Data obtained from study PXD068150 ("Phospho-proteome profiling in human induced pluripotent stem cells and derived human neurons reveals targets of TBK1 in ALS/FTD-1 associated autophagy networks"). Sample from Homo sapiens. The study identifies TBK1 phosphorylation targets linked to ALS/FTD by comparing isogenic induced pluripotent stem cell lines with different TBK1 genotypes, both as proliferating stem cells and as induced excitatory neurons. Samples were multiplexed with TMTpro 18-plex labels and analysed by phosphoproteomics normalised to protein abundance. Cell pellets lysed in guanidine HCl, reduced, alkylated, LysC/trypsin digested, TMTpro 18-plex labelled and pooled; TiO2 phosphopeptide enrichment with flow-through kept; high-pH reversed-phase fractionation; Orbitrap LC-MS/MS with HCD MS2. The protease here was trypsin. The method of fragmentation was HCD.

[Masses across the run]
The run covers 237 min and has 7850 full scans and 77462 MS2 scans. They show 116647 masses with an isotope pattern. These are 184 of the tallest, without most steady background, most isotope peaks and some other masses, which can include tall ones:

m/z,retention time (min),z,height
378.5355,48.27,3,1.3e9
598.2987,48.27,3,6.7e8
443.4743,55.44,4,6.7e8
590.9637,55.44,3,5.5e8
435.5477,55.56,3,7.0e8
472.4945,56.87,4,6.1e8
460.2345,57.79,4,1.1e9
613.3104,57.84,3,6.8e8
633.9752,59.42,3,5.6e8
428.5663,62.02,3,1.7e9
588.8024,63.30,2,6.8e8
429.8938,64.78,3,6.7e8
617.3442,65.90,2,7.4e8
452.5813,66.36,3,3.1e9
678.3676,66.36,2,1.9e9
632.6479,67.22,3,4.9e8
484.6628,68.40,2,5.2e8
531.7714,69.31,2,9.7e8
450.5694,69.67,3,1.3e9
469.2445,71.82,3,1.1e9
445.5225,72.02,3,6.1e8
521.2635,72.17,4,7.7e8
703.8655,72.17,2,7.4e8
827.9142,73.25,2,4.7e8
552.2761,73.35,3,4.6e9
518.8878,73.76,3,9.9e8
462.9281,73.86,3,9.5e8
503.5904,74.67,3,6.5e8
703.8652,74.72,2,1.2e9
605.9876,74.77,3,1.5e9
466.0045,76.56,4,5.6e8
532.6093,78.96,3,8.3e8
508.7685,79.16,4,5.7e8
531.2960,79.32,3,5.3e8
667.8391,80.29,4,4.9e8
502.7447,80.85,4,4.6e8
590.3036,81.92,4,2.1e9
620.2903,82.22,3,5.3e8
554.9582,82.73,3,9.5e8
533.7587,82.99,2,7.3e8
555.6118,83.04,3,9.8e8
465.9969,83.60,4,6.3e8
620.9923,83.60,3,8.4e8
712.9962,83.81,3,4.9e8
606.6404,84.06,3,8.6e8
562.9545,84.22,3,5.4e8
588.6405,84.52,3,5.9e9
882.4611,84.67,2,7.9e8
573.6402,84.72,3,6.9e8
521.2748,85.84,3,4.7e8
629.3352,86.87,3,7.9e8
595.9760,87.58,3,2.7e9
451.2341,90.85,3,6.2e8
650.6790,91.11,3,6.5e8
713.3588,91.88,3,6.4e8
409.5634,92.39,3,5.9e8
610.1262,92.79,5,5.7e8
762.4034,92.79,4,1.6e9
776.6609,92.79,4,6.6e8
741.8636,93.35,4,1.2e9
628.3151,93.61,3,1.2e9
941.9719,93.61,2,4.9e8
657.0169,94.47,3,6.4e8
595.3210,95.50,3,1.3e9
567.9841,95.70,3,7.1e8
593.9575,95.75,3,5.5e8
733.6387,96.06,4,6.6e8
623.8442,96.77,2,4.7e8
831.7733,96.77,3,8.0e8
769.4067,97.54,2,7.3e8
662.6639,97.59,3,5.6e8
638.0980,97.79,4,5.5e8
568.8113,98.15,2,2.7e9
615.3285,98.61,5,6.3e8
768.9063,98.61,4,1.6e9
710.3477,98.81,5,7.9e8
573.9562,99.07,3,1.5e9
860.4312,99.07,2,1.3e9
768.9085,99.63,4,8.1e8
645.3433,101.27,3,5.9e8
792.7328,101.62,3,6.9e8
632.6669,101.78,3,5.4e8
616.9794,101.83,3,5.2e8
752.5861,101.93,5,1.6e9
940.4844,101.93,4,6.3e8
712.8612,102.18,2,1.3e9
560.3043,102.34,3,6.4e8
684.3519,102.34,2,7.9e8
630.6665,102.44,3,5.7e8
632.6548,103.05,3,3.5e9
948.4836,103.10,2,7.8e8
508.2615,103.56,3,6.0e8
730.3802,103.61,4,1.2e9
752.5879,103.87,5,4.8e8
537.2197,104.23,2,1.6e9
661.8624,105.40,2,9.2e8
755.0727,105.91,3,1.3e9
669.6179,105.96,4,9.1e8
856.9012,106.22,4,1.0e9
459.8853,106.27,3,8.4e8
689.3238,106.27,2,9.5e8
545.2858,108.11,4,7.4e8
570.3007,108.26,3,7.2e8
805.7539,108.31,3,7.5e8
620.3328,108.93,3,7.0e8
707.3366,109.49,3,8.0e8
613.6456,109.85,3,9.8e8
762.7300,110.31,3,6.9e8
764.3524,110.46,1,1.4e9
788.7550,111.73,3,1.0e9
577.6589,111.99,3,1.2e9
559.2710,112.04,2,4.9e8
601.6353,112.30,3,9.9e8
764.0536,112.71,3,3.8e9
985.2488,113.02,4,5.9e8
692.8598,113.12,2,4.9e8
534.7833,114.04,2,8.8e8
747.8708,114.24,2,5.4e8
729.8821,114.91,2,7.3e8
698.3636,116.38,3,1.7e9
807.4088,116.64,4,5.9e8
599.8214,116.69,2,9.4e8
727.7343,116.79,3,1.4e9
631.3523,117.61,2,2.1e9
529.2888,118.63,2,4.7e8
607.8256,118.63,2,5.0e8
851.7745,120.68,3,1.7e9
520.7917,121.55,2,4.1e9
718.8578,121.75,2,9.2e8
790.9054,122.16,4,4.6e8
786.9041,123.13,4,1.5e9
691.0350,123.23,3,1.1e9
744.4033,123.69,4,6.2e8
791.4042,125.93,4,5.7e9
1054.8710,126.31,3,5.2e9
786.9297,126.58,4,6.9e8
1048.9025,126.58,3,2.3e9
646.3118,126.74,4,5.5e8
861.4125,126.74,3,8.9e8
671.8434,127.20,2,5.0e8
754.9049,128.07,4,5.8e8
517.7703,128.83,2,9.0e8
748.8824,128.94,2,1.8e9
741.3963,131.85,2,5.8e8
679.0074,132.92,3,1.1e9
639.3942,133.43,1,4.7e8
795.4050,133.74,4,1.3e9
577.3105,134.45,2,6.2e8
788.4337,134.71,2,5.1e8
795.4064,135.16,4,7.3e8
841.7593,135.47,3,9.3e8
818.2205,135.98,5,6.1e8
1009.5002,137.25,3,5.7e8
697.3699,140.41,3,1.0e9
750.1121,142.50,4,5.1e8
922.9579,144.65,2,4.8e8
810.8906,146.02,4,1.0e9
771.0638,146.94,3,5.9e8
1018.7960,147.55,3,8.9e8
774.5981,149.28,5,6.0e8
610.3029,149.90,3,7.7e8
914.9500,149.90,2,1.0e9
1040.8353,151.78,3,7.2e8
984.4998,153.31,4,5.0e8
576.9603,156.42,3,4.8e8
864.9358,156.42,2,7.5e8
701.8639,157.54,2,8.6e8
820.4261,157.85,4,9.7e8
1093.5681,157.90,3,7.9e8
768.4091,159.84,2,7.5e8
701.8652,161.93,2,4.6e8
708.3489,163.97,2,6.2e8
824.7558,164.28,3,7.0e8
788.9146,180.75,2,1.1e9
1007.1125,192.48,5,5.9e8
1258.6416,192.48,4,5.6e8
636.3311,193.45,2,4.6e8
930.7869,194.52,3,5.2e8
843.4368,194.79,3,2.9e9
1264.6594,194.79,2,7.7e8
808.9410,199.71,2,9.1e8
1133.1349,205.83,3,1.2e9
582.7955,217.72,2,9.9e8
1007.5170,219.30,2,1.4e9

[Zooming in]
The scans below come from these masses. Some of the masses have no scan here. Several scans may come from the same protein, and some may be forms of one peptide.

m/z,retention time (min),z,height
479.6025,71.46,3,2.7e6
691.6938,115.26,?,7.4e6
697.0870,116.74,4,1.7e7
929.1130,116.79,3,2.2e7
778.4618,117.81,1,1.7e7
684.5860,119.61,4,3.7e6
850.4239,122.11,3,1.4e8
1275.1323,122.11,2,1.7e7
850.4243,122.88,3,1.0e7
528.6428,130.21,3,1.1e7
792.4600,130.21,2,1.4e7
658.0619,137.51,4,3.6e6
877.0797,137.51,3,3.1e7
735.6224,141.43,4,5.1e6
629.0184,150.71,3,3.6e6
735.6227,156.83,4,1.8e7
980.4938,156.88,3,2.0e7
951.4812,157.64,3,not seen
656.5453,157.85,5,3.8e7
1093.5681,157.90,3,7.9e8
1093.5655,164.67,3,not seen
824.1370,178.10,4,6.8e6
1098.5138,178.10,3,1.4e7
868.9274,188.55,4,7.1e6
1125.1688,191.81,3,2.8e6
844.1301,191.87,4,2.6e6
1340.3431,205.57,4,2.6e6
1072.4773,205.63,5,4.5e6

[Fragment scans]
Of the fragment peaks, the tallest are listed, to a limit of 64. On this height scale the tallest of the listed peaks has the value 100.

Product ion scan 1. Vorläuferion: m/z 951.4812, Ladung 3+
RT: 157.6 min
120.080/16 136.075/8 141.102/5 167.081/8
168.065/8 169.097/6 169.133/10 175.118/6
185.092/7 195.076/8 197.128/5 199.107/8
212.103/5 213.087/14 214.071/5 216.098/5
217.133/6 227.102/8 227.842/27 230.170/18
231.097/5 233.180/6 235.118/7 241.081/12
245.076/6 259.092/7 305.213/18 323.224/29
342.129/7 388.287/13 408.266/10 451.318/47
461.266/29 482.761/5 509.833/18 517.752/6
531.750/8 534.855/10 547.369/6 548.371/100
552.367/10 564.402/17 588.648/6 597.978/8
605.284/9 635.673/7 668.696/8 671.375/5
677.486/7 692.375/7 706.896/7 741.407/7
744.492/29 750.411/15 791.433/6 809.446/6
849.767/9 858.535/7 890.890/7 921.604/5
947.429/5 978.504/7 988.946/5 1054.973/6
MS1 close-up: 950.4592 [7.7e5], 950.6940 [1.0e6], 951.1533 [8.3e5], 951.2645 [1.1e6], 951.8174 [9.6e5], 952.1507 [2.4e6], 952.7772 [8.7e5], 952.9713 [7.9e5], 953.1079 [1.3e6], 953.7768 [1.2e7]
Best candidate: [+304.2071]-SS[+79.9663]PPATHFPDETEITNPVPK[+304.2071]
P(correct): 0.65
Other contenders: [+304.2071]-SSPPAT[+79.9663]HFPDETEITNPVPK[+304.2071] 0.15; [+304.2071]-S[+79.9663]SPPATHFPDETEITNPVPK[+304.2071] 0.10
The site of the modification is ambiguous.
Source protein: DNA topoisomerase 2-alpha (TOP2A, P11388)
What each peak is for the leading candidate: {"y2": 548.371, "y1": 451.318, "y4": 744.492, "b2-H3PO4": 461.266, "whole tag": 305.213, "imm F": 120.080, "b8^2": 605.284, "b7^2": 531.750, "int PDE": 342.129, "y5": 858.535, "b13^2": 890.890, "b16^2": 1054.973, "b14^2": 947.429, "b7-H3PO4^2": 482.761, "b15-H2O^2": 988.946}

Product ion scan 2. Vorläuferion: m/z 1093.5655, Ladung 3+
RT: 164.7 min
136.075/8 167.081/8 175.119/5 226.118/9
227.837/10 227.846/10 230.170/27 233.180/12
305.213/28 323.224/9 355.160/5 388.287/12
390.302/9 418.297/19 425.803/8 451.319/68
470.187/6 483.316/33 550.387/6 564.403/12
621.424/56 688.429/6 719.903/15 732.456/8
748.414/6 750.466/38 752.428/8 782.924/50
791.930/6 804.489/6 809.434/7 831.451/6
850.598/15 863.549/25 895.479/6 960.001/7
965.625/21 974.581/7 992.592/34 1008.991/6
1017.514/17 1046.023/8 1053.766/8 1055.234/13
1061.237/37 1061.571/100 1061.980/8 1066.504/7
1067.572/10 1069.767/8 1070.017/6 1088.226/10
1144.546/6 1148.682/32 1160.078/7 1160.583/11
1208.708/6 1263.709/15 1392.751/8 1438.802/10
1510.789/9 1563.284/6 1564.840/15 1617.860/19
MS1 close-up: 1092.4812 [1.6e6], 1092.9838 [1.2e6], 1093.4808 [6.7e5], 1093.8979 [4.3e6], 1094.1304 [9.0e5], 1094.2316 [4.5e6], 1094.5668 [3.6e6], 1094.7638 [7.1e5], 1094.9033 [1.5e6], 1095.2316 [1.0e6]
Best candidate: [+304.2071]-IK[+304.2071]NENTEGS[+79.9663]PQEDGVELEGLK[+304.2071]
P(correct): 0.85
Other contenders: [+304.2071]-IK[+304.2071]NENT[+79.9663]EGSPQEDGVELEGLK[+304.2071] 0.10
The site of the modification is ambiguous.
Source protein: DNA topoisomerase 2-alpha (TOP2A, P11388)
What each peak is for the leading candidate: {"y1": 451.319, "y3": 621.424, "y4": 750.466, "y6": 992.592, "y8": 1148.682, "whole tag": 305.213, "y5": 863.549, "y12": 1617.860, "b1": 418.297, "y9": 1263.709, "b2": 850.598, "y2": 564.403, "a1": 390.302, "y10": 1392.751, "b2^2": 425.803, "y4-H2O": 732.456, "y6-H2O": 974.581, "y12^2": 809.434, "int PQED": 470.187, "int PQE": 355.160}

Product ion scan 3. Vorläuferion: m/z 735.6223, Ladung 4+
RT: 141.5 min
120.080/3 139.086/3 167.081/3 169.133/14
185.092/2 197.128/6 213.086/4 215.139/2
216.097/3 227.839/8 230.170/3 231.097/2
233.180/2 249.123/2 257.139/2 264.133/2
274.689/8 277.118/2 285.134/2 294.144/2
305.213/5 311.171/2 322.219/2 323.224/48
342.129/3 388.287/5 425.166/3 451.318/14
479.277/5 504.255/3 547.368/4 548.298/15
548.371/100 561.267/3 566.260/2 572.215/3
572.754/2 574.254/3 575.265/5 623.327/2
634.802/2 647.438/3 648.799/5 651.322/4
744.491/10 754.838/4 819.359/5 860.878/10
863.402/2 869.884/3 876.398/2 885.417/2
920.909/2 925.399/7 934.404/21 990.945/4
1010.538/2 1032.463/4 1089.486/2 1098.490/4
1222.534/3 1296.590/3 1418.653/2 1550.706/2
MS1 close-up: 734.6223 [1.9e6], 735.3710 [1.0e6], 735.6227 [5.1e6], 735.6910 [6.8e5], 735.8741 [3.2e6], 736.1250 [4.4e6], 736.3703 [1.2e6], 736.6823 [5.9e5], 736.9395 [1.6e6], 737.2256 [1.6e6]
Best candidate: [+304.2071]-SSS[+79.9663]PPATHFPDETEITNPVPK[+304.2071]
P(correct): 0.90
Other contenders: [+304.2071]-SSSPPAT[+79.9663]HFPDETEITNPVPK[+304.2071] 0.05
The site of the modification is ambiguous.
Source protein: DNA topoisomerase 2-alpha (TOP2A, P11388)
What each peak is for the leading candidate: {"y2": 548.371, "b14^2": 934.404, "b3-H3PO4": 548.298, "y1": 451.318, "int PV-CO": 169.133, "y4": 744.491, "b13-H2O^2": 860.878, "y2^2": 274.689, "b14-H2O^2": 925.399, "int PV": 197.128, "b12^2": 819.359, "b9^2": 648.799, "whole tag": 305.213, "b8^2": 575.265, "b2": 479.277, "b11^2": 754.838, "b16-H2O^2": 1032.463, "int PPATHF": 651.322, "int PD": 213.086, "b17^2": 1098.490, "b15^2": 990.945, "int PDE": 342.129, "b9": 1296.590, "int TN": 216.097, "int PPATH": 504.255, "int PDETE": 572.215, "b13^2": 869.884, "imm F": 120.080, "y3": 647.438, "int PD-CO": 185.092, "b14-H3PO4^2": 885.417, "int NPV": 311.171, "int IT": 215.139, "int HF-CO": 257.139, "int ET": 231.097, "b17-H2O^2": 1089.486, "b8-H2O^2": 566.260, "int HF": 285.134}

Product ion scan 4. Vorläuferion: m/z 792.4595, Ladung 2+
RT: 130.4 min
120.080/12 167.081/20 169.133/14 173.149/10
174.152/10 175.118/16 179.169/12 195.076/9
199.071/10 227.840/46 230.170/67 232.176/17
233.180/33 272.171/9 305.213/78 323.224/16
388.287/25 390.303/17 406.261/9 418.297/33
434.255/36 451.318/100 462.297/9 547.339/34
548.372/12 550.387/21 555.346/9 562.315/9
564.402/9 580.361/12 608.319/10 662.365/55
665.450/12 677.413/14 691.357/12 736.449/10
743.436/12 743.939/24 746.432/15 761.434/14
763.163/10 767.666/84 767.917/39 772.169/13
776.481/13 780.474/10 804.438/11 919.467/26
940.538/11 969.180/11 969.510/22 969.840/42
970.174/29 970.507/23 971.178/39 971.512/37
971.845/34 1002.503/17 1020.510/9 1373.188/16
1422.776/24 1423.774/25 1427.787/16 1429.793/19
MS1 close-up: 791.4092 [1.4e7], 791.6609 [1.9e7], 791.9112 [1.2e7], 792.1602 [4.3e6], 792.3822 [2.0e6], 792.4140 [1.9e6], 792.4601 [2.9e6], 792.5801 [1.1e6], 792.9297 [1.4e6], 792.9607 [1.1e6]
Best candidate: [+304.2071]-EQELDTLK[+304.2071]
P(correct): 0.99
Other contenders: none
Source protein: DNA topoisomerase 2-alpha (TOP2A, P11388)
What each peak is: {"y1": 451.318, "whole tag": 305.213, "b1": 434.255, "b5": 919.467, "b6-H2O": 1002.503, "b3": 691.357, "y3": 665.450, "b4": 804.438, "y4": 780.474, "a1": 406.261, "b2": 562.315, "b6": 1020.510, "y2": 564.402}

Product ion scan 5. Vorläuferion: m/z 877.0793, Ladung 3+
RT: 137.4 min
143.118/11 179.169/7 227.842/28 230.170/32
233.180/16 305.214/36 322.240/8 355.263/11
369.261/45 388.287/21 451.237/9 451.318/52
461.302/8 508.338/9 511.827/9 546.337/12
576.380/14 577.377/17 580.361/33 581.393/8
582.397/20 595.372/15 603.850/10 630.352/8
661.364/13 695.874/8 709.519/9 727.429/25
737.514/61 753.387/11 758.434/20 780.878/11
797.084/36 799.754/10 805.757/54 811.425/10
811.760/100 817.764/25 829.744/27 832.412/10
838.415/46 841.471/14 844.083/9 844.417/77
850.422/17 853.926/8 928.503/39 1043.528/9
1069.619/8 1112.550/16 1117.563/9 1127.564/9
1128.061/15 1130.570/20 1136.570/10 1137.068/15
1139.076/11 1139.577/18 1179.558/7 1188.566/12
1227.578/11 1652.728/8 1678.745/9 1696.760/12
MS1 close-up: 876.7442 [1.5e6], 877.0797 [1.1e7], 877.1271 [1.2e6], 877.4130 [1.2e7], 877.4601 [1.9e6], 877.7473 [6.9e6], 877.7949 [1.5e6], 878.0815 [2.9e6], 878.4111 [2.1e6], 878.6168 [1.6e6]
Best candidate: [+304.2071]-K[+304.2071]PSTS[+79.9663]DDS[+79.9663]DSNFEK[+304.2071]
P(correct): 0.95
Other contenders: none
Source protein: DNA topoisomerase 2-alpha (TOP2A, P11388)
What each peak is: {"precursor-H3PO4^3": 844.417, "b1": 737.514, "y1": 451.318, "b1^2": 369.261, "y5": 928.503, "whole tag": 305.214, "y2": 580.361, "y3": 727.429, "y7-H3PO4": 1112.550, "y4": 841.471, "b7-H3PO4^2": 661.364, "b5-H3PO4^2": 546.337, "y8-H3PO4": 1227.578, "b6-H3PO4^2": 603.850, "a1": 709.519, "y6": 1043.528, "b4^2": 511.827, "b3^2": 461.302}

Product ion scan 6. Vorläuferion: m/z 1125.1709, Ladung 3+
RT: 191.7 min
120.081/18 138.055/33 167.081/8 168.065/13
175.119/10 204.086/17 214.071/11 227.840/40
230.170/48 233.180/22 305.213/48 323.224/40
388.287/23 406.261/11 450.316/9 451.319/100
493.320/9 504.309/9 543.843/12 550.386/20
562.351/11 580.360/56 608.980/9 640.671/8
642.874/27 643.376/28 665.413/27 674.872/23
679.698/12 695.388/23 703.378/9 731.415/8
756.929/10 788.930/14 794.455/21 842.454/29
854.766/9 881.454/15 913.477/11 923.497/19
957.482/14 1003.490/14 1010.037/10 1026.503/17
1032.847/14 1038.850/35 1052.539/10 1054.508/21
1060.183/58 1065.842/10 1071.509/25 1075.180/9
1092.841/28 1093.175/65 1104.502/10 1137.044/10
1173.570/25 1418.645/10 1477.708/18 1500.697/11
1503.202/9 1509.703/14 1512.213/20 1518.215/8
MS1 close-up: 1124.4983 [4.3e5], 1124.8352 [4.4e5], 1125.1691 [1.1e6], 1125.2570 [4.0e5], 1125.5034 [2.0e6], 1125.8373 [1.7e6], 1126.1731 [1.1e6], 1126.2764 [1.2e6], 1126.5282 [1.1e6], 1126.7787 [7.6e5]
Best candidate: [+304.2071]-TK[+304.2071]FTM[+15.9949]DLDS[+79.9663]DEDFS[+79.9663]DFDEK[+304.2071]
P(correct): 0.99
Other contenders: none
Source protein: DNA topoisomerase 2-alpha (TOP2A, P11388)
What each peak is: {"y1": 451.319, "y2": 580.360, "whole tag": 305.213, "y4": 842.454, "y7-H3PO4": 1173.570, "b6^2": 674.872, "y3": 695.388, "imm F": 120.081, "y6-H3PO4": 1026.503, "y5": 957.482, "b8^2": 788.930, "b4^2": 543.843, "y2-H2O": 562.351, "b1": 406.261, "b3^2": 493.320, "b7^2": 731.415}

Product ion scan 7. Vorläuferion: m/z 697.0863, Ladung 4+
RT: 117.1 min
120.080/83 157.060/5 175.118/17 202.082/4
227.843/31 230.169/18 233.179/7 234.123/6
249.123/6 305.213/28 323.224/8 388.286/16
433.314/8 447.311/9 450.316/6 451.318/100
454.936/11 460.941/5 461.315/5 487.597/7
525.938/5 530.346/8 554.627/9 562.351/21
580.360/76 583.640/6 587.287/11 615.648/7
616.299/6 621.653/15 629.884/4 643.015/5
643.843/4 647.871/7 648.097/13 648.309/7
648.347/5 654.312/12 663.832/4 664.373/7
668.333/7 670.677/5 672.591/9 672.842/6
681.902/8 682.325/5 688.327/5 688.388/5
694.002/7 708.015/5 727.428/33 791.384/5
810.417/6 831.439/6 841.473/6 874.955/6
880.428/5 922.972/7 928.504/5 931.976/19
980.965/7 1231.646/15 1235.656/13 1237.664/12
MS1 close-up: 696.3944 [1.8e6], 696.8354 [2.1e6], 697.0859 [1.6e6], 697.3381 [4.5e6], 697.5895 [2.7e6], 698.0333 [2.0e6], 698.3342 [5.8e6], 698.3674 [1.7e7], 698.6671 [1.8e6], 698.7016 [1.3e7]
Best candidate: [+304.2071]-RK[+304.2071]PS[+79.9663]TS[+79.9663]DDSDSNFEK[+304.2071]
P(correct): 0.40
Other contenders: [+304.2071]-RK[+304.2071]PS[+79.9663]TSDDS[+79.9663]DSNFEK[+304.2071] 0.30; [+304.2071]-RK[+304.2071]PS[+79.9663]T[+79.9663]SDDSDSNFEK[+304.2071] 0.15
The site of the modification is ambiguous.
Source protein: DNA topoisomerase 2-alpha (TOP2A, P11388)
What each peak is for the leading candidate: {"y1": 451.318, "imm F": 120.080, "y2": 580.360, "y3": 727.428, "whole tag": 305.213, "y2-H2O": 562.351, "precursor-H3PO4^4": 672.591, "b2^2": 447.311, "b4-H3PO4^2": 530.346, "b12-H3PO4^2": 980.965, "b6-H3PO4^2": 664.373, "precursor-H3PO4^4+i": 672.842, "y4": 841.473, "b10-H3PO4^2": 880.428, "y5": 928.504, "b1": 461.315, "int SN": 202.082}

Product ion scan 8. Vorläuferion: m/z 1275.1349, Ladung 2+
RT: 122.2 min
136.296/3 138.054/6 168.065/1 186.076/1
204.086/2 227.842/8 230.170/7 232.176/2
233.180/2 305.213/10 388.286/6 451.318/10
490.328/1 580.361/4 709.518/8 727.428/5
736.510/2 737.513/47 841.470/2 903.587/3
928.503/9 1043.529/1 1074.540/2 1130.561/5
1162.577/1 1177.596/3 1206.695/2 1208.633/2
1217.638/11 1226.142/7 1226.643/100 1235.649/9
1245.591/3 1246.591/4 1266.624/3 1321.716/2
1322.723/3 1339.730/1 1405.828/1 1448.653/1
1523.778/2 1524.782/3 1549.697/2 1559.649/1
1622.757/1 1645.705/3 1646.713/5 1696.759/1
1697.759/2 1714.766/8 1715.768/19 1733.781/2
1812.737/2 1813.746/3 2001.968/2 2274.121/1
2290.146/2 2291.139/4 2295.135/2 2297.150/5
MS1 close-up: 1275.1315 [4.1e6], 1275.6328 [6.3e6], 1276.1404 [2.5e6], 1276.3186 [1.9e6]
Best candidate: [+304.2071]-K[+304.2071]PS[+79.9663]TSDDSDSNFEK[+304.2071]
P(correct): 0.45
Other contenders: [+304.2071]-K[+304.2071]PSTS[+79.9663]DDSDSNFEK[+304.2071] 0.35; [+304.2071]-K[+304.2071]PST[+79.9663]SDDSDSNFEK[+304.2071] 0.20
The site of the modification is ambiguous.
Source protein: DNA topoisomerase 2-alpha (TOP2A, P11388)
What each peak is for the leading candidate: {"b1": 737.513, "whole tag": 305.213, "y1": 451.318, "y5": 928.503, "y13-H3PO4": 1714.766, "a1": 709.518, "precursor-H3PO4^2": 1226.142, "y7": 1130.561, "y3": 727.428, "y2": 580.361, "y8+i": 1246.591, "y13+i": 1813.746, "y8": 1245.591, "precursor-NH3^2": 1266.624, "b7-H3PO4+i": 1322.723, "b3-H3PO4": 903.587, "b9-H3PO4+i": 1524.782, "b7-H3PO4": 1321.716, "b9-H3PO4": 1523.778, "y13": 1812.737, "y4": 841.470, "b6-H3PO4": 1206.695, "y6": 1043.529}

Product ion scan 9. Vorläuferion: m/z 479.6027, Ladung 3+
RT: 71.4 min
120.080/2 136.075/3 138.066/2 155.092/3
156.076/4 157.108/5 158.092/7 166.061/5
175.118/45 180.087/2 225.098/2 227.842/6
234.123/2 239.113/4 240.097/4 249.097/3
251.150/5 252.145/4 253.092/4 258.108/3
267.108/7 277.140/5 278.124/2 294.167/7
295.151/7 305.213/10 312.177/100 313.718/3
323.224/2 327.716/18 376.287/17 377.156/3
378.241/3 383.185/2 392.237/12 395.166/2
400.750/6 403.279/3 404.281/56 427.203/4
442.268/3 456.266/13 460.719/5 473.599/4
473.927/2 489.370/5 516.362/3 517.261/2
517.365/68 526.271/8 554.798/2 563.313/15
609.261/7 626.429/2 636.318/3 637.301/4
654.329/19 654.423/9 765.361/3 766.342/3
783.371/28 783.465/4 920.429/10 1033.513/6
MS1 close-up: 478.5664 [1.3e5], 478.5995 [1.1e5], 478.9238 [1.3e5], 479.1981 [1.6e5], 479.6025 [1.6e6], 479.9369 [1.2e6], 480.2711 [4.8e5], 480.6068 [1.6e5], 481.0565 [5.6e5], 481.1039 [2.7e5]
Best candidate: [+304.2071]-VIHEQVN[+0.9840]HR
P(correct): 0.99
Other contenders: none
Source protein: DNA topoisomerase 2-alpha (TOP2A, P11388)
What each peak is: {"y2": 312.177, "b2": 517.365, "b1": 404.281, "y1": 175.118, "y6": 783.371, "y5": 654.329, "b3^2": 327.716, "a1": 376.287, "b7^2": 563.313, "b5^2": 456.266, "b4^2": 392.237, "whole tag": 305.213, "y7": 920.429, "b3": 654.423, "y4": 526.271, "y2-H2O": 294.167, "y1-NH3": 158.092, "int HE": 267.108, "y2-NH3": 295.151, "y8": 1033.513, "a2": 489.370, "y7^2": 460.719, "y1-H2O": 157.108, "int IH": 251.150, "int EQ-H2O": 240.097, "b4": 783.465, "y3": 427.203, "y5-NH3": 637.301, "precursor-H2O^3": 473.599, "int N[+0.9840]H": 253.092, "int HE-CO": 239.113, "y6-H2O": 765.361, "int EQ": 258.108, "int HE-H2O": 249.097, "int HEQ-H2O": 377.156, "y6-NH3": 766.342, "int N[+0.9840]H-CO": 225.098, "y8^2": 517.261, "y6-H2O^2": 383.185, "precursor-NH3^3": 473.927, "int HEQ": 395.166, "a3": 626.429, "b7-NH3^2": 554.798}

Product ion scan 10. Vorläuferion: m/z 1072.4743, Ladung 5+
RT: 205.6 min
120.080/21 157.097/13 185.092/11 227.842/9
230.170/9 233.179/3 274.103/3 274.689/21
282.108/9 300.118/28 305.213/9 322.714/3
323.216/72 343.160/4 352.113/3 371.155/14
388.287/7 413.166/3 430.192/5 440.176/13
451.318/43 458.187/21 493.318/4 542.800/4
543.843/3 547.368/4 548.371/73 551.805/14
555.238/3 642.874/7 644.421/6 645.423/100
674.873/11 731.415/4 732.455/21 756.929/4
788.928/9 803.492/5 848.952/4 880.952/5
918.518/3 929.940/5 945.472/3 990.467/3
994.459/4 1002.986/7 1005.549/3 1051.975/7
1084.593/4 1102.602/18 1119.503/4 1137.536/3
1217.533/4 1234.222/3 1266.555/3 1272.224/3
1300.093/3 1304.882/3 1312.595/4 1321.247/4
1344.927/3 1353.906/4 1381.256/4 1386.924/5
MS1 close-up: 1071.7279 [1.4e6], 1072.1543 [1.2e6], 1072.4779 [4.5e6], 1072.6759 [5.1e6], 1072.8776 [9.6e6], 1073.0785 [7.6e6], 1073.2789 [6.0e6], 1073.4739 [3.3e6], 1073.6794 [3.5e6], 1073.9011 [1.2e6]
Compared with scan 6, this peptide measures about 1984.84 Da heavier. Shared peaks include that scan's b3^2, b4^2, b6^2, b7^2, b8^2 and y1.
Best candidate: [+304.2071]-TK[+304.2071]FTM[+15.9949]DLDS[+79.9663]DEDFS[+79.9663]DFDEK[+304.2071]T[+79.9663]DDEDFVPSDASPPK[+304.2071]
P(correct): 0.95
Other contenders: none
Source protein: DNA topoisomerase 2-alpha (TOP2A, P11388)
What each peak is: {"y3": 645.423, "y2": 548.371, "y3^2": 323.216, "y1": 451.318, "int PSD": 300.118, "imm F": 120.080, "int PSDAS": 458.187, "y2^2": 274.689, "y4": 732.455, "y8": 1102.602, "y8^2": 551.805, "int PSDA": 371.155, "int PS-CO": 157.097, "int PS": 185.092, "b6^2": 674.873, "int PSD-H2O": 282.108, "b8^2": 788.928, "whole tag": 305.213, "b12^2": 1051.975, "b12-H3PO4^2": 1002.986, "b10^2": 929.940, "y5": 803.492, "b10-H3PO4^2": 880.952, "y8-H2O^2": 542.800, "b15-H3PO4^2": 1217.533, "b3^2": 493.318, "b7^2": 731.415, "y8-H2O": 1084.593, "b11^2": 994.459, "int SDA": 274.103, "b11-H3PO4^2": 945.472, "y6": 918.518, "int PSDASP": 555.238, "b4^2": 543.843, "y7": 1005.549}

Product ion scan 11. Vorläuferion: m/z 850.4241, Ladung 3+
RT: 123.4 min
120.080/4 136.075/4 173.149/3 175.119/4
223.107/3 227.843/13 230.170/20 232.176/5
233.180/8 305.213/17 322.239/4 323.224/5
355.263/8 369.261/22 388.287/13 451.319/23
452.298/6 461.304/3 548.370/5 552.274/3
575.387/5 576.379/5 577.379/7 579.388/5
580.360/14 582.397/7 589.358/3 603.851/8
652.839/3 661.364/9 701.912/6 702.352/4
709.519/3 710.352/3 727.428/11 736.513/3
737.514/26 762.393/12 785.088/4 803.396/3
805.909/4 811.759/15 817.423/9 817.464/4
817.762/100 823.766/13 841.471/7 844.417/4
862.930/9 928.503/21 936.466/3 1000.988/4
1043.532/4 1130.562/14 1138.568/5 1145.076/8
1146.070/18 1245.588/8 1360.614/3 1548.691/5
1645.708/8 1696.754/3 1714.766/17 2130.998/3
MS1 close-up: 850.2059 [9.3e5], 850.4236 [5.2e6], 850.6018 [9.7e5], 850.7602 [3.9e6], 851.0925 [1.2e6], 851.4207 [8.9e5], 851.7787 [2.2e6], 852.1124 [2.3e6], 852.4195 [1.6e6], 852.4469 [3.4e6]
Against scan 5, this peptide measures about 79.97 Da lighter. The peaks in common include scan 5's b1, b1^2, y1, y2, y3, y4, y5 and y6.
Best candidate: [+304.2071]-K[+304.2071]PS[+79.9663]TSDDSDSNFEK[+304.2071]
P(correct): 0.90
Other contenders: [+304.2071]-K[+304.2071]PSTS[+79.9663]DDSDSNFEK[+304.2071] 0.05
The site of the modification is ambiguous.
Source protein: DNA topoisomerase 2-alpha (TOP2A, P11388)
What each peak is for the leading candidate: {"precursor-H3PO4^3": 817.762, "b1": 737.514, "y1": 451.319, "b1^2": 369.261, "y5": 928.503, "whole tag": 305.213, "y13-H3PO4": 1714.766, "y2": 580.360, "y7": 1130.562, "b9-H3PO4^2": 762.393, "y3": 727.428, "b7-H3PO4^2": 661.364, "b11-H3PO4^2": 862.930, "y8": 1245.588, "b6-H3PO4^2": 603.851, "y4": 841.471, "b3-H3PO4^2": 452.298, "y11": 1548.691, "b13-H3PO4^2": 1000.988, "y6": 1043.532, "precursor-H2O^3": 844.417, "b10-H3PO4^2": 805.909, "imm F": 120.080, "a1": 709.519, "y9": 1360.614, "b7^2": 710.352, "b12-H3PO4^2": 936.466, "b6^2": 652.839}

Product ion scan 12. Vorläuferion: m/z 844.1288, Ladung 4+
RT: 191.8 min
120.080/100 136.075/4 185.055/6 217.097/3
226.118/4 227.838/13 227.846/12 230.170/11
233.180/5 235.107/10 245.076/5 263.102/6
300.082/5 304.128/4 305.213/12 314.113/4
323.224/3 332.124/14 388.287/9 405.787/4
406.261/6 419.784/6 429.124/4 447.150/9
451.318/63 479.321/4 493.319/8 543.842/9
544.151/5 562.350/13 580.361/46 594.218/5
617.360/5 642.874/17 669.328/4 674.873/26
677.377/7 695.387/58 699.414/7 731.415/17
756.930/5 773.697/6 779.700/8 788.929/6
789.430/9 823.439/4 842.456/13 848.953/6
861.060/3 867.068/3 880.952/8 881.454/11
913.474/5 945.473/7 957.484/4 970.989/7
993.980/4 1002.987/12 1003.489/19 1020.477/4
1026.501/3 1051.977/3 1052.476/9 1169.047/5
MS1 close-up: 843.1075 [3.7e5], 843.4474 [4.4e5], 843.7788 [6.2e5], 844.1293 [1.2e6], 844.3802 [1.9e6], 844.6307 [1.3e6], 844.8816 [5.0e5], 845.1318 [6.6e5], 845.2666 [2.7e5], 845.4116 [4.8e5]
Same neutral mass as scan 6, in a different charge state and at about the same time. The peaks in common include that scan's b6^2, b7^2, b8^2, y1, y2, y3, y4 and y5.
Best candidate: [+304.2071]-TK[+304.2071]FTM[+15.9949]DLDS[+79.9663]DEDFS[+79.9663]DFDEK[+304.2071]
P(correct): 0.99
Other contenders: none
Source protein: DNA topoisomerase 2-alpha (TOP2A, P11388)
What each peak is: {"imm F": 120.080, "y1": 451.318, "y3": 695.387, "y2": 580.361, "b6^2": 674.873, "b12-H3PO4^2+i": 1003.489, "b7^2": 731.415, "y2-H2O": 562.350, "y4": 842.456, "b12-H3PO4^2": 1002.987, "whole tag": 305.213, "b10-H3PO4^2+i": 881.454, "int DF-CO": 235.107, "b4^2": 543.842, "b8^2+i": 789.430, "b3^2": 493.319, "b10-H3PO4^2": 880.952, "y3-H2O": 677.377, "b11-H3PO4^2": 945.473, "b1": 406.261, "b8^2": 788.929, "int DF": 263.102, "b2^2": 419.784, "b5^2": 617.360, "int DE": 245.076, "b9-H3PO4^2": 823.439, "y5": 957.484, "b12^2": 1051.977, "y6-H3PO4": 1026.501}

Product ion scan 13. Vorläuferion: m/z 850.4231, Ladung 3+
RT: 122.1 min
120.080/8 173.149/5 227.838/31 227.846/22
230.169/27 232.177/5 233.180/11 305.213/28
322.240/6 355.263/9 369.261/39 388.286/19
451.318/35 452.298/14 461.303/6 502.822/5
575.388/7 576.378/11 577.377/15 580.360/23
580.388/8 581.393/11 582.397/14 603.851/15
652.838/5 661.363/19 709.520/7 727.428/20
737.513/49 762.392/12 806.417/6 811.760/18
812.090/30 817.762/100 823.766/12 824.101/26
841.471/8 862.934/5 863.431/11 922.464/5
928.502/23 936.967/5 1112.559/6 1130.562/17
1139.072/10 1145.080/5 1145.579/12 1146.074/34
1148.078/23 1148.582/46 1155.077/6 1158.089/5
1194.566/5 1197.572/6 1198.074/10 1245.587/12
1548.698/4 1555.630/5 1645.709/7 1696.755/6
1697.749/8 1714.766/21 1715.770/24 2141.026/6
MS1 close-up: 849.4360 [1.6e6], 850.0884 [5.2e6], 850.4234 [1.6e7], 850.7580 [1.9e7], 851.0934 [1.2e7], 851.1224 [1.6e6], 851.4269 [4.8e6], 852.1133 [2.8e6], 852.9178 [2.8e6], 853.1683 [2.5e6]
Same precursor as scan 11. Shared peaks include that scan's y1, y2, y3, y4, y5, y7, y8 and y11.
Best candidate: [+304.2071]-K[+304.2071]PS[+79.9663]TSDDSDSNFEK[+304.2071]
P(correct): 0.80
Other contenders: [+304.2071]-K[+304.2071]PST[+79.9663]SDDSDSNFEK[+304.2071] 0.15
The site of the modification is ambiguous.
Source protein: DNA topoisomerase 2-alpha (TOP2A, P11388)
What each peak is for the leading candidate: {"precursor-H3PO4^3": 817.762, "b1": 737.513, "b1^2": 369.261, "y1": 451.318, "whole tag": 305.213, "y13-H3PO4+i": 1715.770, "y5": 928.502, "y2": 580.360, "y13-H3PO4": 1714.766, "y3": 727.428, "b7-H3PO4^2": 661.363, "y7": 1130.562, "b6-H3PO4^2": 603.851, "b3-H3PO4^2": 452.298, "b9-H3PO4^2": 762.392, "y8": 1245.587, "b11-H3PO4^2+i": 863.431, "imm F": 120.080, "y4": 841.471, "a1": 709.520, "y7-H2O": 1112.559, "b11-H3PO4^2": 862.934, "b4-H3PO4^2": 502.822, "b6^2": 652.838, "y11": 1548.698}

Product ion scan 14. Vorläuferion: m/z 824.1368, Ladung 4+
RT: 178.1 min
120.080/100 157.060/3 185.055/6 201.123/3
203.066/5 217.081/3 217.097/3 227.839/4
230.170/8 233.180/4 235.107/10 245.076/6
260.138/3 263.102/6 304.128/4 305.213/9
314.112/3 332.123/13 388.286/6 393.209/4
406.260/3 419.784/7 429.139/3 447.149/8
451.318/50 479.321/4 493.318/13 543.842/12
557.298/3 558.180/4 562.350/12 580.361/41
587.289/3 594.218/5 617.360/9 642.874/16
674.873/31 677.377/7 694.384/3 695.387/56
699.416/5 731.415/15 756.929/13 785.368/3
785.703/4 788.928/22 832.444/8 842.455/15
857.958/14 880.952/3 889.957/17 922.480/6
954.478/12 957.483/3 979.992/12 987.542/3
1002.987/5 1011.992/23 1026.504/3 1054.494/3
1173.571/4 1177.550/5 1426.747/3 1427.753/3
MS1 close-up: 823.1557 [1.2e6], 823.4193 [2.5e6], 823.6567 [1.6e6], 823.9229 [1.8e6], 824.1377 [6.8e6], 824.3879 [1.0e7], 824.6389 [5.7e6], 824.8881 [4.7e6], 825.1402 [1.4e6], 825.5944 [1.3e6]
Compared with scan 12, the neutral mass is about 79.97 Da lighter. The peaks in common include scan 12's b6^2, b7^2, b8^2, y1, y2, y3, y4 and y5. Shifted by that mass, divided by the ion's charge: scan 12's b12^2 to 1011.992.
Best candidate: [+304.2071]-TK[+304.2071]FTM[+15.9949]DLDSDEDFS[+79.9663]DFDEK[+304.2071]
P(correct): 0.99
Other contenders: none
Source protein: DNA topoisomerase 2-alpha (TOP2A, P11388)
What each peak is: {"imm F": 120.080, "y3": 695.387, "y1": 451.318, "y2": 580.361, "b6^2": 674.873, "b12^2": 1011.992, "b8^2": 788.928, "b10^2": 889.957, "y4": 842.455, "b7^2": 731.415, "b3^2": 493.318, "y2-H2O": 562.350, "b4^2": 543.842, "b11^2": 954.478, "int DF-CO": 235.107, "whole tag": 305.213, "b5^2": 617.360, "b9^2": 832.444, "b2^2": 419.784, "y3-H2O": 677.377, "int DE": 245.076, "int DS-H2O": 185.055, "int DF": 263.102, "b12-H2O^2": 1002.987, "int DS": 203.066, "b15-H3PO4^2": 1177.550, "y7-H3PO4": 1173.571, "b1": 406.260, "y7-H3PO4^2": 587.289, "y6-H3PO4": 1026.504, "int DE-CO": 217.081, "y5": 957.483, "b10-H2O^2": 880.952}

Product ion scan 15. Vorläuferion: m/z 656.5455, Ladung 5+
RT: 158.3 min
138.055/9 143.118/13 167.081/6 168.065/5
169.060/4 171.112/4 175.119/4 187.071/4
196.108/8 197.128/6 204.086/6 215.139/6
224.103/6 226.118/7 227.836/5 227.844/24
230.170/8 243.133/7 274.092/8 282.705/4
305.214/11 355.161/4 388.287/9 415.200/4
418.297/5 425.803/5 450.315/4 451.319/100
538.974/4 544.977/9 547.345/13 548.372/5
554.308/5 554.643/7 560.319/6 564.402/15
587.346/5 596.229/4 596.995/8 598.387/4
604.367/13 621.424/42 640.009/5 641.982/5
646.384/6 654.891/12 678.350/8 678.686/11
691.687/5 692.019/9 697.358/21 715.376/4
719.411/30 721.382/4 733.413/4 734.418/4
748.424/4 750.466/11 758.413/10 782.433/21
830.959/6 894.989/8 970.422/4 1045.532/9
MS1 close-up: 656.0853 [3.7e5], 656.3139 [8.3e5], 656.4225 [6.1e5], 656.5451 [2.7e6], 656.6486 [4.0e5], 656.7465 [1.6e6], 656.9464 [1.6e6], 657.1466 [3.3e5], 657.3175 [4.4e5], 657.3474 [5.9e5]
The same neutral mass as scan 2, at another charge, but 6 min earlier. Recurring here: scan 2's b1, b2^2, y1, y2, y3 and y4.
Best candidate: [+304.2071]-IK[+304.2071]NENTEGS[+79.9663]PQEDGVELEGLK[+304.2071]
P(correct): 0.99
Other contenders: none
Source protein: DNA topoisomerase 2-alpha (TOP2A, P11388)
What each peak is: {"y1": 451.319, "y3": 621.424, "b7^2": 719.411, "b9-H3PO4^2": 782.433, "y2": 564.402, "int GL-CO": 143.118, "b4^2": 547.345, "b5^2": 604.367, "b6^2": 654.891, "whole tag": 305.214, "y4": 750.466, "b14-H3PO4^2": 1045.532, "b11-H3PO4^2": 894.989, "int EL": 243.133, "int PQ": 226.118, "b10-H3PO4^2": 830.959, "int EL-CO": 215.139, "b1": 418.297, "b2^2": 425.803, "y2^2": 282.705, "int PQE": 355.161, "int EG": 187.071, "int GL": 171.112, "int EG-H2O": 169.060}

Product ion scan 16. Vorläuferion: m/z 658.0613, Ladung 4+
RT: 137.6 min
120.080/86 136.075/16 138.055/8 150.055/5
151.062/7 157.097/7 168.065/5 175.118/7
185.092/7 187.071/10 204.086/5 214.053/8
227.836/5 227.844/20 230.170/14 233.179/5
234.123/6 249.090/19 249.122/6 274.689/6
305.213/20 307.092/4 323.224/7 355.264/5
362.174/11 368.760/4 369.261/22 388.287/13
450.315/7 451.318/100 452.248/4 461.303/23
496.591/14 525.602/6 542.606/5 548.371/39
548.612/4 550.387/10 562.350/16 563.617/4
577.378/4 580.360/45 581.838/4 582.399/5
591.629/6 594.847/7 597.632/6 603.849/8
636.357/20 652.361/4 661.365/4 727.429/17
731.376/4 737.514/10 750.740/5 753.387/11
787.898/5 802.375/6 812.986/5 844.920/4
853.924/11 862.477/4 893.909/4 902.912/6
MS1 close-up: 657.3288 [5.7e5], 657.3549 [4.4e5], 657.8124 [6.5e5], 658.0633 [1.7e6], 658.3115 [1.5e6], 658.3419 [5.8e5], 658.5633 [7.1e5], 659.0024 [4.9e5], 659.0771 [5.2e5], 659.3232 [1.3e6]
Same neutral mass as scan 5, at another charge and at about the same time. Recurring here: scan 5's b1, b1^2, b3^2, y1, y2 and y3.
Best candidate: [+304.2071]-K[+304.2071]PSTS[+79.9663]DDS[+79.9663]DSNFEK[+304.2071]
P(correct): 0.50
Other contenders: [+304.2071]-K[+304.2071]PST[+79.9663]SDDS[+79.9663]DSNFEK[+304.2071] 0.25; [+304.2071]-K[+304.2071]PSTS[+79.9663]DDSDS[+79.9663]NFEK[+304.2071] 0.10
The site of the modification is ambiguous.
Source protein: DNA topoisomerase 2-alpha (TOP2A, P11388)
What each peak is for the leading candidate: {"y1": 451.318, "imm F": 120.080, "y2": 580.360, "b3^2": 461.303, "b1^2": 369.261, "whole tag": 305.213, "y3": 727.429, "y2-H2O": 562.350, "b1": 737.514, "b6-H3PO4^2": 603.849, "int PS-CO": 157.097, "int PS": 185.092, "b9-H3PO4^2": 802.375, "b11-H3PO4^2": 902.912, "b7-H3PO4^2": 661.365}

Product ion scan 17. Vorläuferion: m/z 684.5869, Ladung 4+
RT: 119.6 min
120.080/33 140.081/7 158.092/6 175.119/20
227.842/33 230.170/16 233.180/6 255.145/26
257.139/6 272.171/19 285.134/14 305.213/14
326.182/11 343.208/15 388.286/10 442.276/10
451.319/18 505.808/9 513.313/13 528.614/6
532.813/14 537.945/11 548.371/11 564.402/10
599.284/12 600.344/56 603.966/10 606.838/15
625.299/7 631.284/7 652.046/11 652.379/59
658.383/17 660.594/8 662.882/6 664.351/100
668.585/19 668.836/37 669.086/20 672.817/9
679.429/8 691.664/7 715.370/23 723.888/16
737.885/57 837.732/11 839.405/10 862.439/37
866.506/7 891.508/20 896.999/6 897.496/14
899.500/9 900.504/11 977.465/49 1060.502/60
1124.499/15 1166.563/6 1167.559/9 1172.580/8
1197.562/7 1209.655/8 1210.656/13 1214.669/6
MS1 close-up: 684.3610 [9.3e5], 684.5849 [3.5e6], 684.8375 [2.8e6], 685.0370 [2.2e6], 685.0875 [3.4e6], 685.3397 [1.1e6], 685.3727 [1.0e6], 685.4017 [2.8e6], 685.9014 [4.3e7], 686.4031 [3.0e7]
Best candidate: [+304.2071]-SK[+304.2071]GESDDFHM[+15.9949]DFDSAVAPR
P(correct): 0.99
Other contenders: none
Source protein: DNA topoisomerase 2-alpha (TOP2A, P11388)
What each peak is: {"b7^2": 664.351, "y10-CH4SO": 1060.502, "b8^2": 737.885, "y6": 600.344, "y9": 977.465, "precursor-CH4SO^4+i": 668.836, "y8": 862.439, "imm F": 120.080, "y2-NH3": 255.145, "y7": 715.370, "y1": 175.119, "precursor-CH4SO^4+2i": 669.086, "precursor-CH4SO^4": 668.585, "y2": 272.171, "b6^2": 606.838, "y10": 1124.499, "y3": 343.208, "int FH": 285.134, "whole tag": 305.213, "y5": 513.313, "y11-CH4SO^2": 599.284, "y3-NH3": 326.182, "b9^3": 537.945, "y4": 442.276, "b4^2": 505.808, "y11^2": 631.284, "b11^3": 625.299, "y11-CH4SO": 1197.562, "y1-NH3": 158.092, "int FH-CO": 257.139}

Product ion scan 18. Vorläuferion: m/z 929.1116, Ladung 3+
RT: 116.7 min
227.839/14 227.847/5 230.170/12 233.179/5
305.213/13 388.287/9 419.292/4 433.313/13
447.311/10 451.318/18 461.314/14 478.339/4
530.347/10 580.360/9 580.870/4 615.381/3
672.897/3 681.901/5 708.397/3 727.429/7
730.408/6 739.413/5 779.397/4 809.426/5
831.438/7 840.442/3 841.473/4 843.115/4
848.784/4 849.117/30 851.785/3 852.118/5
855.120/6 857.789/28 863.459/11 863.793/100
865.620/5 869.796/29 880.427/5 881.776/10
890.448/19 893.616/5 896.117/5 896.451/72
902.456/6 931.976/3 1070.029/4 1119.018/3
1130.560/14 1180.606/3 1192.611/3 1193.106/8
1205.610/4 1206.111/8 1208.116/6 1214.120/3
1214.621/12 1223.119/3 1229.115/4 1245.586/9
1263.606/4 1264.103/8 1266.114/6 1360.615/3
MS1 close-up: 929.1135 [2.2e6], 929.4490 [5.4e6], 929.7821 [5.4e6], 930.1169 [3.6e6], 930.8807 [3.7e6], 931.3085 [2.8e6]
Relative to scan 5, this peptide measures about 156.10 Da heavier. Recurring here: scan 5's y1, y2, y3 and y4. Shifted by that mass, divided by the ion's charge: scan 5's b1 to 893.616 (b2 here), b1^2 to 447.311 (b2^2 here).
Best candidate: [+304.2071]-RK[+304.2071]PS[+79.9663]TS[+79.9663]DDSDSNFEK[+304.2071]
P(correct): 0.85
Other contenders: [+304.2071]-RK[+304.2071]PS[+79.9663]T[+79.9663]SDDSDSNFEK[+304.2071] 0.05; [+304.2071]-RK[+304.2071]PS[+79.9663]TSDDS[+79.9663]DSNFEK[+304.2071] 0.05
The site of the modification is ambiguous.
Source protein: DNA topoisomerase 2-alpha (TOP2A, P11388)
What each peak is for the leading candidate: {"precursor-H3PO4^3": 896.451, "y1": 451.318, "b1": 461.314, "y7": 1130.560, "whole tag": 305.213, "b2^2": 447.311, "b4-H3PO4^2": 530.347, "y8": 1245.586, "y2": 580.360, "y3": 727.429, "a2": 865.620, "b2": 893.616, "b10-H3PO4^2": 880.427, "b8-H3PO4^2": 779.397, "y4": 841.473, "b5-H3PO4^2": 580.870, "y9": 1360.615, "b14-H3PO4^2": 1119.018}

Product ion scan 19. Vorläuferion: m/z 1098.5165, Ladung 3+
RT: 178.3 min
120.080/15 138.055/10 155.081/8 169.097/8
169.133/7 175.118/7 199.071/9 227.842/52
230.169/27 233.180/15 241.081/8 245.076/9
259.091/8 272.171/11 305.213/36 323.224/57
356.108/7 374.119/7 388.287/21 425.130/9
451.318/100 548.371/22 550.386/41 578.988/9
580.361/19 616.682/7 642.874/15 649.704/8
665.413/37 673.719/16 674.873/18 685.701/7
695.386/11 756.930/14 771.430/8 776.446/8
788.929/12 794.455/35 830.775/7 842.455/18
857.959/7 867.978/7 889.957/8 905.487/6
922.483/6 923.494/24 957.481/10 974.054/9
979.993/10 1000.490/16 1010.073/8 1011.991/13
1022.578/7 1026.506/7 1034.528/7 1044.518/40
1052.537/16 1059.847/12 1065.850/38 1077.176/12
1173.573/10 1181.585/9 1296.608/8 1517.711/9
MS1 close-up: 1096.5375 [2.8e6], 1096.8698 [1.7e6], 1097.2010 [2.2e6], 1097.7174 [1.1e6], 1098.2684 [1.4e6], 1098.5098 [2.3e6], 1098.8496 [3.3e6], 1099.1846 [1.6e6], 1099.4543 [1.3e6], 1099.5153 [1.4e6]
The same neutral mass as scan 14, in a different charge state and at about the same time. Recurring here: scan 14's b8^2, b10^2, b12^2, y1, y2, y3, y4 and y5.
Best candidate: [+304.2071]-TK[+304.2071]FTM[+15.9949]DLDSDEDFS[+79.9663]DFDEK[+304.2071]
P(correct): 0.98
Other contenders: none
Source protein: DNA topoisomerase 2-alpha (TOP2A, P11388)
What each peak is: {"y1": 451.318, "precursor-H3PO4^3": 1065.850, "whole tag": 305.213, "y2": 580.361, "b6^2": 674.873, "y4": 842.455, "imm F": 120.080, "b12^2": 1011.991, "b8^2": 788.929, "precursor-CH4SO^3": 1077.176, "y3": 695.386, "y7-H3PO4": 1173.573, "y5": 957.481, "b10^2": 889.957, "y6-H3PO4": 1026.506}

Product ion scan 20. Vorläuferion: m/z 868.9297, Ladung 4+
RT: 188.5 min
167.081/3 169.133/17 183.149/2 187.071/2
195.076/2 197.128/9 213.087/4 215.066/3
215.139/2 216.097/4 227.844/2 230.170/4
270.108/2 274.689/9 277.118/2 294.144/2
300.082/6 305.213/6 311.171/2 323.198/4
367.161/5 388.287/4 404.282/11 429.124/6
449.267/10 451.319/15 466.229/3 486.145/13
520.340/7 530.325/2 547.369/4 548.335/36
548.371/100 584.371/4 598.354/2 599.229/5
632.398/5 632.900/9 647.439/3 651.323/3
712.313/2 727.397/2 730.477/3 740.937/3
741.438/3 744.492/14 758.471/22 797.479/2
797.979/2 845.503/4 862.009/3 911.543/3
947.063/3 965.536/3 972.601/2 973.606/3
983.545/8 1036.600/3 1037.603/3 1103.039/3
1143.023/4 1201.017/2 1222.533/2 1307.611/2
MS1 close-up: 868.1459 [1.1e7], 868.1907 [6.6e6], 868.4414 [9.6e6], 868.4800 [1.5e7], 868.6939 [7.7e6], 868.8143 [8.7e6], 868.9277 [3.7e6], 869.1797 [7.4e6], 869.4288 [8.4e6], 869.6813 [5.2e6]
Best candidate: [+304.2071]-GSVPLSS[+79.9663]S[+79.9663]PPATHFPDETEITNPVPK[+304.2071]
P(correct): 0.40
Other contenders: [+304.2071]-GSVPLSSS[+79.9663]PPAT[+79.9663]HFPDETEITNPVPK[+304.2071] 0.20; [+304.2071]-GSVPLSSS[+79.9663]PPATHFPDET[+79.9663]EITNPVPK[+304.2071] 0.15; [+304.2071]-GSVPLSSS[+79.9663]PPATHFPDETEIT[+79.9663]NPVPK[+304.2071] 0.05; none of these 0.20
The site of the modification is ambiguous.
Source protein: DNA topoisomerase 2-alpha (TOP2A, P11388), if the peptide is right
What each peak is for the leading candidate: {"y2": 548.371, "b3": 548.335, "b5": 758.471, "int VP-CO": 169.133, "y1": 451.319, "y4": 744.492, "b2": 449.267, "int VP": 197.128, "y2^2": 274.689, "a3": 520.340, "whole tag": 305.213, "int TN": 216.097, "b6": 845.503, "int PD": 213.087, "y3": 647.439, "a5": 730.477, "int PPATHF": 651.323, "b3-H2O": 530.325, "int NPV": 311.171, "int IT": 215.139, "b19^2": 1201.017}

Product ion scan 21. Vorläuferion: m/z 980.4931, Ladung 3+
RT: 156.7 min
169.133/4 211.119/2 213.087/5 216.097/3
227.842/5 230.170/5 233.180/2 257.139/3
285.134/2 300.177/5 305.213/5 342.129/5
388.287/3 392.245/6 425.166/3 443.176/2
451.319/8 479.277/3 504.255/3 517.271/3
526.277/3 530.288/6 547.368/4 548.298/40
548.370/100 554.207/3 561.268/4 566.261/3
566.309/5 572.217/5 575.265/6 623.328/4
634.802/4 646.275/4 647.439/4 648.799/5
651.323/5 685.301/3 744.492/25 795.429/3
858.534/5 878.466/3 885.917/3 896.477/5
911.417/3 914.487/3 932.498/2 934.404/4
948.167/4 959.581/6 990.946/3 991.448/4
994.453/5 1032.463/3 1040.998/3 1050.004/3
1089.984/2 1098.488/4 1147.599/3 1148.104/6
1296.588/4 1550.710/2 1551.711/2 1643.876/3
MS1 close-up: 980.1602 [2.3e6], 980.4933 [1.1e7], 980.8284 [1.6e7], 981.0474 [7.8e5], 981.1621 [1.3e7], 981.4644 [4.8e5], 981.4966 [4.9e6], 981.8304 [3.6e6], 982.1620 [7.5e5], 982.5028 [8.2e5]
The same neutral mass as scan 3, at another charge, but 15 min later. Recurring here: scan 3's b9^2, b14^2, b15^2, b17^2, y1, y2, y3 and y4.
Best candidate: [+304.2071]-SSS[+79.9663]PPATHFPDETEITNPVPK[+304.2071]
P(correct): 0.98
Other contenders: none
Source protein: DNA topoisomerase 2-alpha (TOP2A, P11388)
What each peak is: {"y2": 548.370, "b3-H3PO4": 548.298, "y4": 744.492, "y1": 451.319, "b8^2": 575.265, "b1": 392.245, "y6": 959.581, "y18^2+i": 1148.104, "int PD": 213.087, "y5": 858.534, "int PDETE": 572.217, "int PDE": 342.129, "b7-H2O": 994.453, "whole tag": 305.213, "b9^2": 648.799, "int PPATHF": 651.323, "b15^2+i": 991.448, "b14^2": 934.404, "b3": 646.275, "y3": 647.439, "b17^2": 1098.488, "b9": 1296.588, "y12": 1643.876, "b7-H3PO4": 914.487, "b8-H2O^2": 566.261, "b8-H3PO4^2": 526.277, "b16-H2O^2": 1032.463, "int HF-CO": 257.139, "y18^2": 1147.599, "int PPATH": 504.255, "b2": 479.277, "int TN": 216.097, "int PDETEI": 685.301, "b15^2": 990.946, "b6": 911.417, "b17-NH3^2": 1089.984, "int PDET": 443.176, "int HF": 285.134}

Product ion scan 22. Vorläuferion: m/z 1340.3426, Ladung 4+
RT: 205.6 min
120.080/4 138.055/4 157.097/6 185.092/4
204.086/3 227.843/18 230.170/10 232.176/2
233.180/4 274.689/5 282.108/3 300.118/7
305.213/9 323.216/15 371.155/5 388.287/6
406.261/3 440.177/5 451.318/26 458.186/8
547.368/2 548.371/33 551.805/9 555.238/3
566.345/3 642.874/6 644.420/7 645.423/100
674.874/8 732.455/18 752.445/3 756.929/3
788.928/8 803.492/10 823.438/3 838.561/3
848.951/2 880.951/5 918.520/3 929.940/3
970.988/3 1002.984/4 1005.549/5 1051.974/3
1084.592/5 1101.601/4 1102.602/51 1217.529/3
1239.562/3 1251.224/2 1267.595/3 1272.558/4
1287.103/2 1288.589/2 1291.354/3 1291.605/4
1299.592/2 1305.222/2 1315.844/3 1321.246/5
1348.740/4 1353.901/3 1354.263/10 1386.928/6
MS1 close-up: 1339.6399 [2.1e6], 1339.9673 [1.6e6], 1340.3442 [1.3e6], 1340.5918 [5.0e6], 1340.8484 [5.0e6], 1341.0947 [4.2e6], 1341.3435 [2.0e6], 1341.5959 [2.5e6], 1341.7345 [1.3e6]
Same neutral mass as scan 10, in a different charge state and at about the same time. Shared peaks include that scan's y3, y3^2, y4, y5, y6, y7, y8 and y8^2.
Best candidate: [+304.2071]-TK[+304.2071]FTM[+15.9949]DLDS[+79.9663]DEDFS[+79.9663]DFDEK[+304.2071]T[+79.9663]DDEDFVPSDASPPK[+304.2071]
P(correct): 0.75
Other contenders: [+304.2071]-TK[+304.2071]FT[+79.9663]M[+15.9949]DLDSDEDFS[+79.9663]DFDEK[+304.2071]T[+79.9663]DDEDFVPSDASPPK[+304.2071] 0.10; none of these 0.15
The site of the modification is ambiguous.
Source protein: DNA topoisomerase 2-alpha (TOP2A, P11388)
What each peak is for the leading candidate: {"y3": 645.423, "y8": 1102.602, "y2": 548.371, "y1": 451.318, "y4": 732.455, "y3^2": 323.216, "y5": 803.492, "whole tag": 305.213, "y8^2": 551.805, "int PSDAS": 458.186, "b6^2": 674.874, "b8^2": 788.928, "int PSD": 300.118, "int PS-CO": 157.097, "y7": 1005.549, "b10-H3PO4^2": 880.951, "y2^2": 274.689, "y8-H2O": 1084.592, "int PSDA": 371.155, "b12-H3PO4^2": 1002.984, "imm F": 120.080, "int PS": 185.092, "b6": 1348.740, "b10^2": 929.940, "b9-H3PO4^2": 823.438, "y6": 918.520, "precursor-H3PO4^4": 1315.844, "b1": 406.261, "b12^2": 1051.974, "b2": 838.561, "int PSDASP": 555.238, "int PSD-H2O": 282.108, "b15-H3PO4^2": 1217.529}

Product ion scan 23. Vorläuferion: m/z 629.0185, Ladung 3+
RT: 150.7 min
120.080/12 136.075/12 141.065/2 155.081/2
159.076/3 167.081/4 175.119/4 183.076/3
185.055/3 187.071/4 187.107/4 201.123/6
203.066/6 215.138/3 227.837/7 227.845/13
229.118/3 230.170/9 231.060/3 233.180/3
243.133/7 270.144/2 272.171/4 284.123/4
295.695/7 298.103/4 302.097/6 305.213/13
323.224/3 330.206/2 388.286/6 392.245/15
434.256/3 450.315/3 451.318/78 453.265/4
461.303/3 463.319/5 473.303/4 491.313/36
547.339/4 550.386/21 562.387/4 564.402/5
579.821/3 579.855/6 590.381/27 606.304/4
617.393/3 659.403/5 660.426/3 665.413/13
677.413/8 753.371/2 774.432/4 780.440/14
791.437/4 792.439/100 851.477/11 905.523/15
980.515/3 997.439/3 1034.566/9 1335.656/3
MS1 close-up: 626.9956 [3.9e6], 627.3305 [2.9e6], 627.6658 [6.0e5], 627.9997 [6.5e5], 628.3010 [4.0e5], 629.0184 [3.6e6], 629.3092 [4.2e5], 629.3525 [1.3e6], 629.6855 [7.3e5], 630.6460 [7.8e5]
Best candidate: [+304.2071]-SVVSDLEADDVK[+304.2071]
P(correct): 0.99
Other contenders: none
Source protein: DNA topoisomerase 2-alpha (TOP2A, P11388)
What each peak is: {"b5": 792.439, "y1": 451.318, "b2": 491.313, "b3": 590.381, "y2": 550.386, "b6": 905.523, "b1": 392.245, "y4": 780.440, "whole tag": 305.213, "y3": 665.413, "y5": 851.477, "b7": 1034.566, "b4": 677.413, "int LE": 243.133, "int ADD": 302.097, "int SD": 203.066, "int DL-CO": 201.123, "b4-H2O": 659.403, "a2": 463.319, "int AD": 187.071, "b5-H2O": 774.432, "b2-H2O": 473.303, "a3": 562.387, "int VS": 187.107, "b10": 1335.656, "y6": 980.515, "int DD": 231.060, "int LE-CO": 215.138, "int DL": 229.118, "int AD-CO": 159.076, "int SD-H2O": 185.055}

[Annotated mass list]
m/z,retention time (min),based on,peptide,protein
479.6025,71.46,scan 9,[+304.2071]-VIHEQVN[+0.9840]HR,TOP2A
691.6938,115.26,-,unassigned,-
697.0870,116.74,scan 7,[+304.2071]-RK[+304.2071]PS[+79.9663]TS[+79.9663]DDSDSNFEK[+304.2071] (site uncertain),TOP2A
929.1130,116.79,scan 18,[+304.2071]-RK[+304.2071]PS[+79.9663]TS[+79.9663]DDSDSNFEK[+304.2071] (site uncertain),TOP2A
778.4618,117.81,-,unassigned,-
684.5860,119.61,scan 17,[+304.2071]-SK[+304.2071]GESDDFHM[+15.9949]DFDSAVAPR,TOP2A
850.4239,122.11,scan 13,[+304.2071]-K[+304.2071]PS[+79.9663]TSDDSDSNFEK[+304.2071] (site uncertain),TOP2A
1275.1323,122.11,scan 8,[+304.2071]-K[+304.2071]PS[+79.9663]TSDDSDSNFEK[+304.2071] (site uncertain),TOP2A
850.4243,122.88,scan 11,[+304.2071]-K[+304.2071]PS[+79.9663]TSDDSDSNFEK[+304.2071] (site uncertain),TOP2A
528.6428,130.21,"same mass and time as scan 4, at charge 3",[+304.2071]-EQELDTLK[+304.2071],TOP2A
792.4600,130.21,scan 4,[+304.2071]-EQELDTLK[+304.2071],TOP2A
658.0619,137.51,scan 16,[+304.2071]-K[+304.2071]PSTS[+79.9663]DDS[+79.9663]DSNFEK[+304.2071] (site uncertain),TOP2A
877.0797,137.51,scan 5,[+304.2071]-K[+304.2071]PSTS[+79.9663]DDS[+79.9663]DSNFEK[+304.2071],TOP2A
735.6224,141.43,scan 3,[+304.2071]-SSS[+79.9663]PPATHFPDETEITNPVPK[+304.2071] (site uncertain),TOP2A
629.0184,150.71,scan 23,[+304.2071]-SVVSDLEADDVK[+304.2071],TOP2A
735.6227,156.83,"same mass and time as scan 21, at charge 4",[+304.2071]-SSS[+79.9663]PPATHFPDETEITNPVPK[+304.2071],TOP2A
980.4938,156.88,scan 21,[+304.2071]-SSS[+79.9663]PPATHFPDETEITNPVPK[+304.2071],TOP2A
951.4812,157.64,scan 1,[+304.2071]-SS[+79.9663]PPATHFPDETEITNPVPK[+304.2071] (site uncertain),TOP2A
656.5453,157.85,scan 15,[+304.2071]-IK[+304.2071]NENTEGS[+79.9663]PQEDGVELEGLK[+304.2071],TOP2A
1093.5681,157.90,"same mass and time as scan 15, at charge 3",[+304.2071]-IK[+304.2071]NENTEGS[+79.9663]PQEDGVELEGLK[+304.2071],TOP2A
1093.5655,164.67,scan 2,[+304.2071]-IK[+304.2071]NENTEGS[+79.9663]PQEDGVELEGLK[+304.2071] (site uncertain),TOP2A
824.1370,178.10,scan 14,[+304.2071]-TK[+304.2071]FTM[+15.9949]DLDSDEDFS[+79.9663]DFDEK[+304.2071],TOP2A
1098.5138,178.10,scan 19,[+304.2071]-TK[+304.2071]FTM[+15.9949]DLDSDEDFS[+79.9663]DFDEK[+304.2071],TOP2A
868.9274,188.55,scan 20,[+304.2071]-GSVPLSS[+79.9663]S[+79.9663]PPATHFPDETEITNPVPK[+304.2071] (only a guess),"TOP2A, if the peptide is right"
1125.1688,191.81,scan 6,[+304.2071]-TK[+304.2071]FTM[+15.9949]DLDS[+79.9663]DEDFS[+79.9663]DFDEK[+304.2071],TOP2A
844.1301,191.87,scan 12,[+304.2071]-TK[+304.2071]FTM[+15.9949]DLDS[+79.9663]DEDFS[+79.9663]DFDEK[+304.2071],TOP2A
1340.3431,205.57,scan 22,[+304.2071]-TK[+304.2071]FTM[+15.9949]DLDS[+79.9663]DEDFS[+79.9663]DFDEK[+304.2071]T[+79.9663]DDEDFVPSDASPPK[+304.2071] (site uncertain),TOP2A
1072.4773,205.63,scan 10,[+304.2071]-TK[+304.2071]FTM[+15.9949]DLDS[+79.9663]DEDFS[+79.9663]DFDEK[+304.2071]T[+79.9663]DDEDFVPSDASPPK[+304.2071],TOP2A

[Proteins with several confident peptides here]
- Scans 1, 2, 3, 4, 5, 6, 7, 8, 9, 10, 11, 12, 13, 14, 15, 16, 17, 18, 19, 21, 22 and 23: 11 peptides of DNA topoisomerase 2-alpha (TOP2A, P11388). These scans cover residues 288-296, 1152-1159, 1239-1259, 1324-1357, 1374-1385, 1391-1411, 1466-1480 and 1491-1509 of its 1531 residues. Scan 20 may belong here too.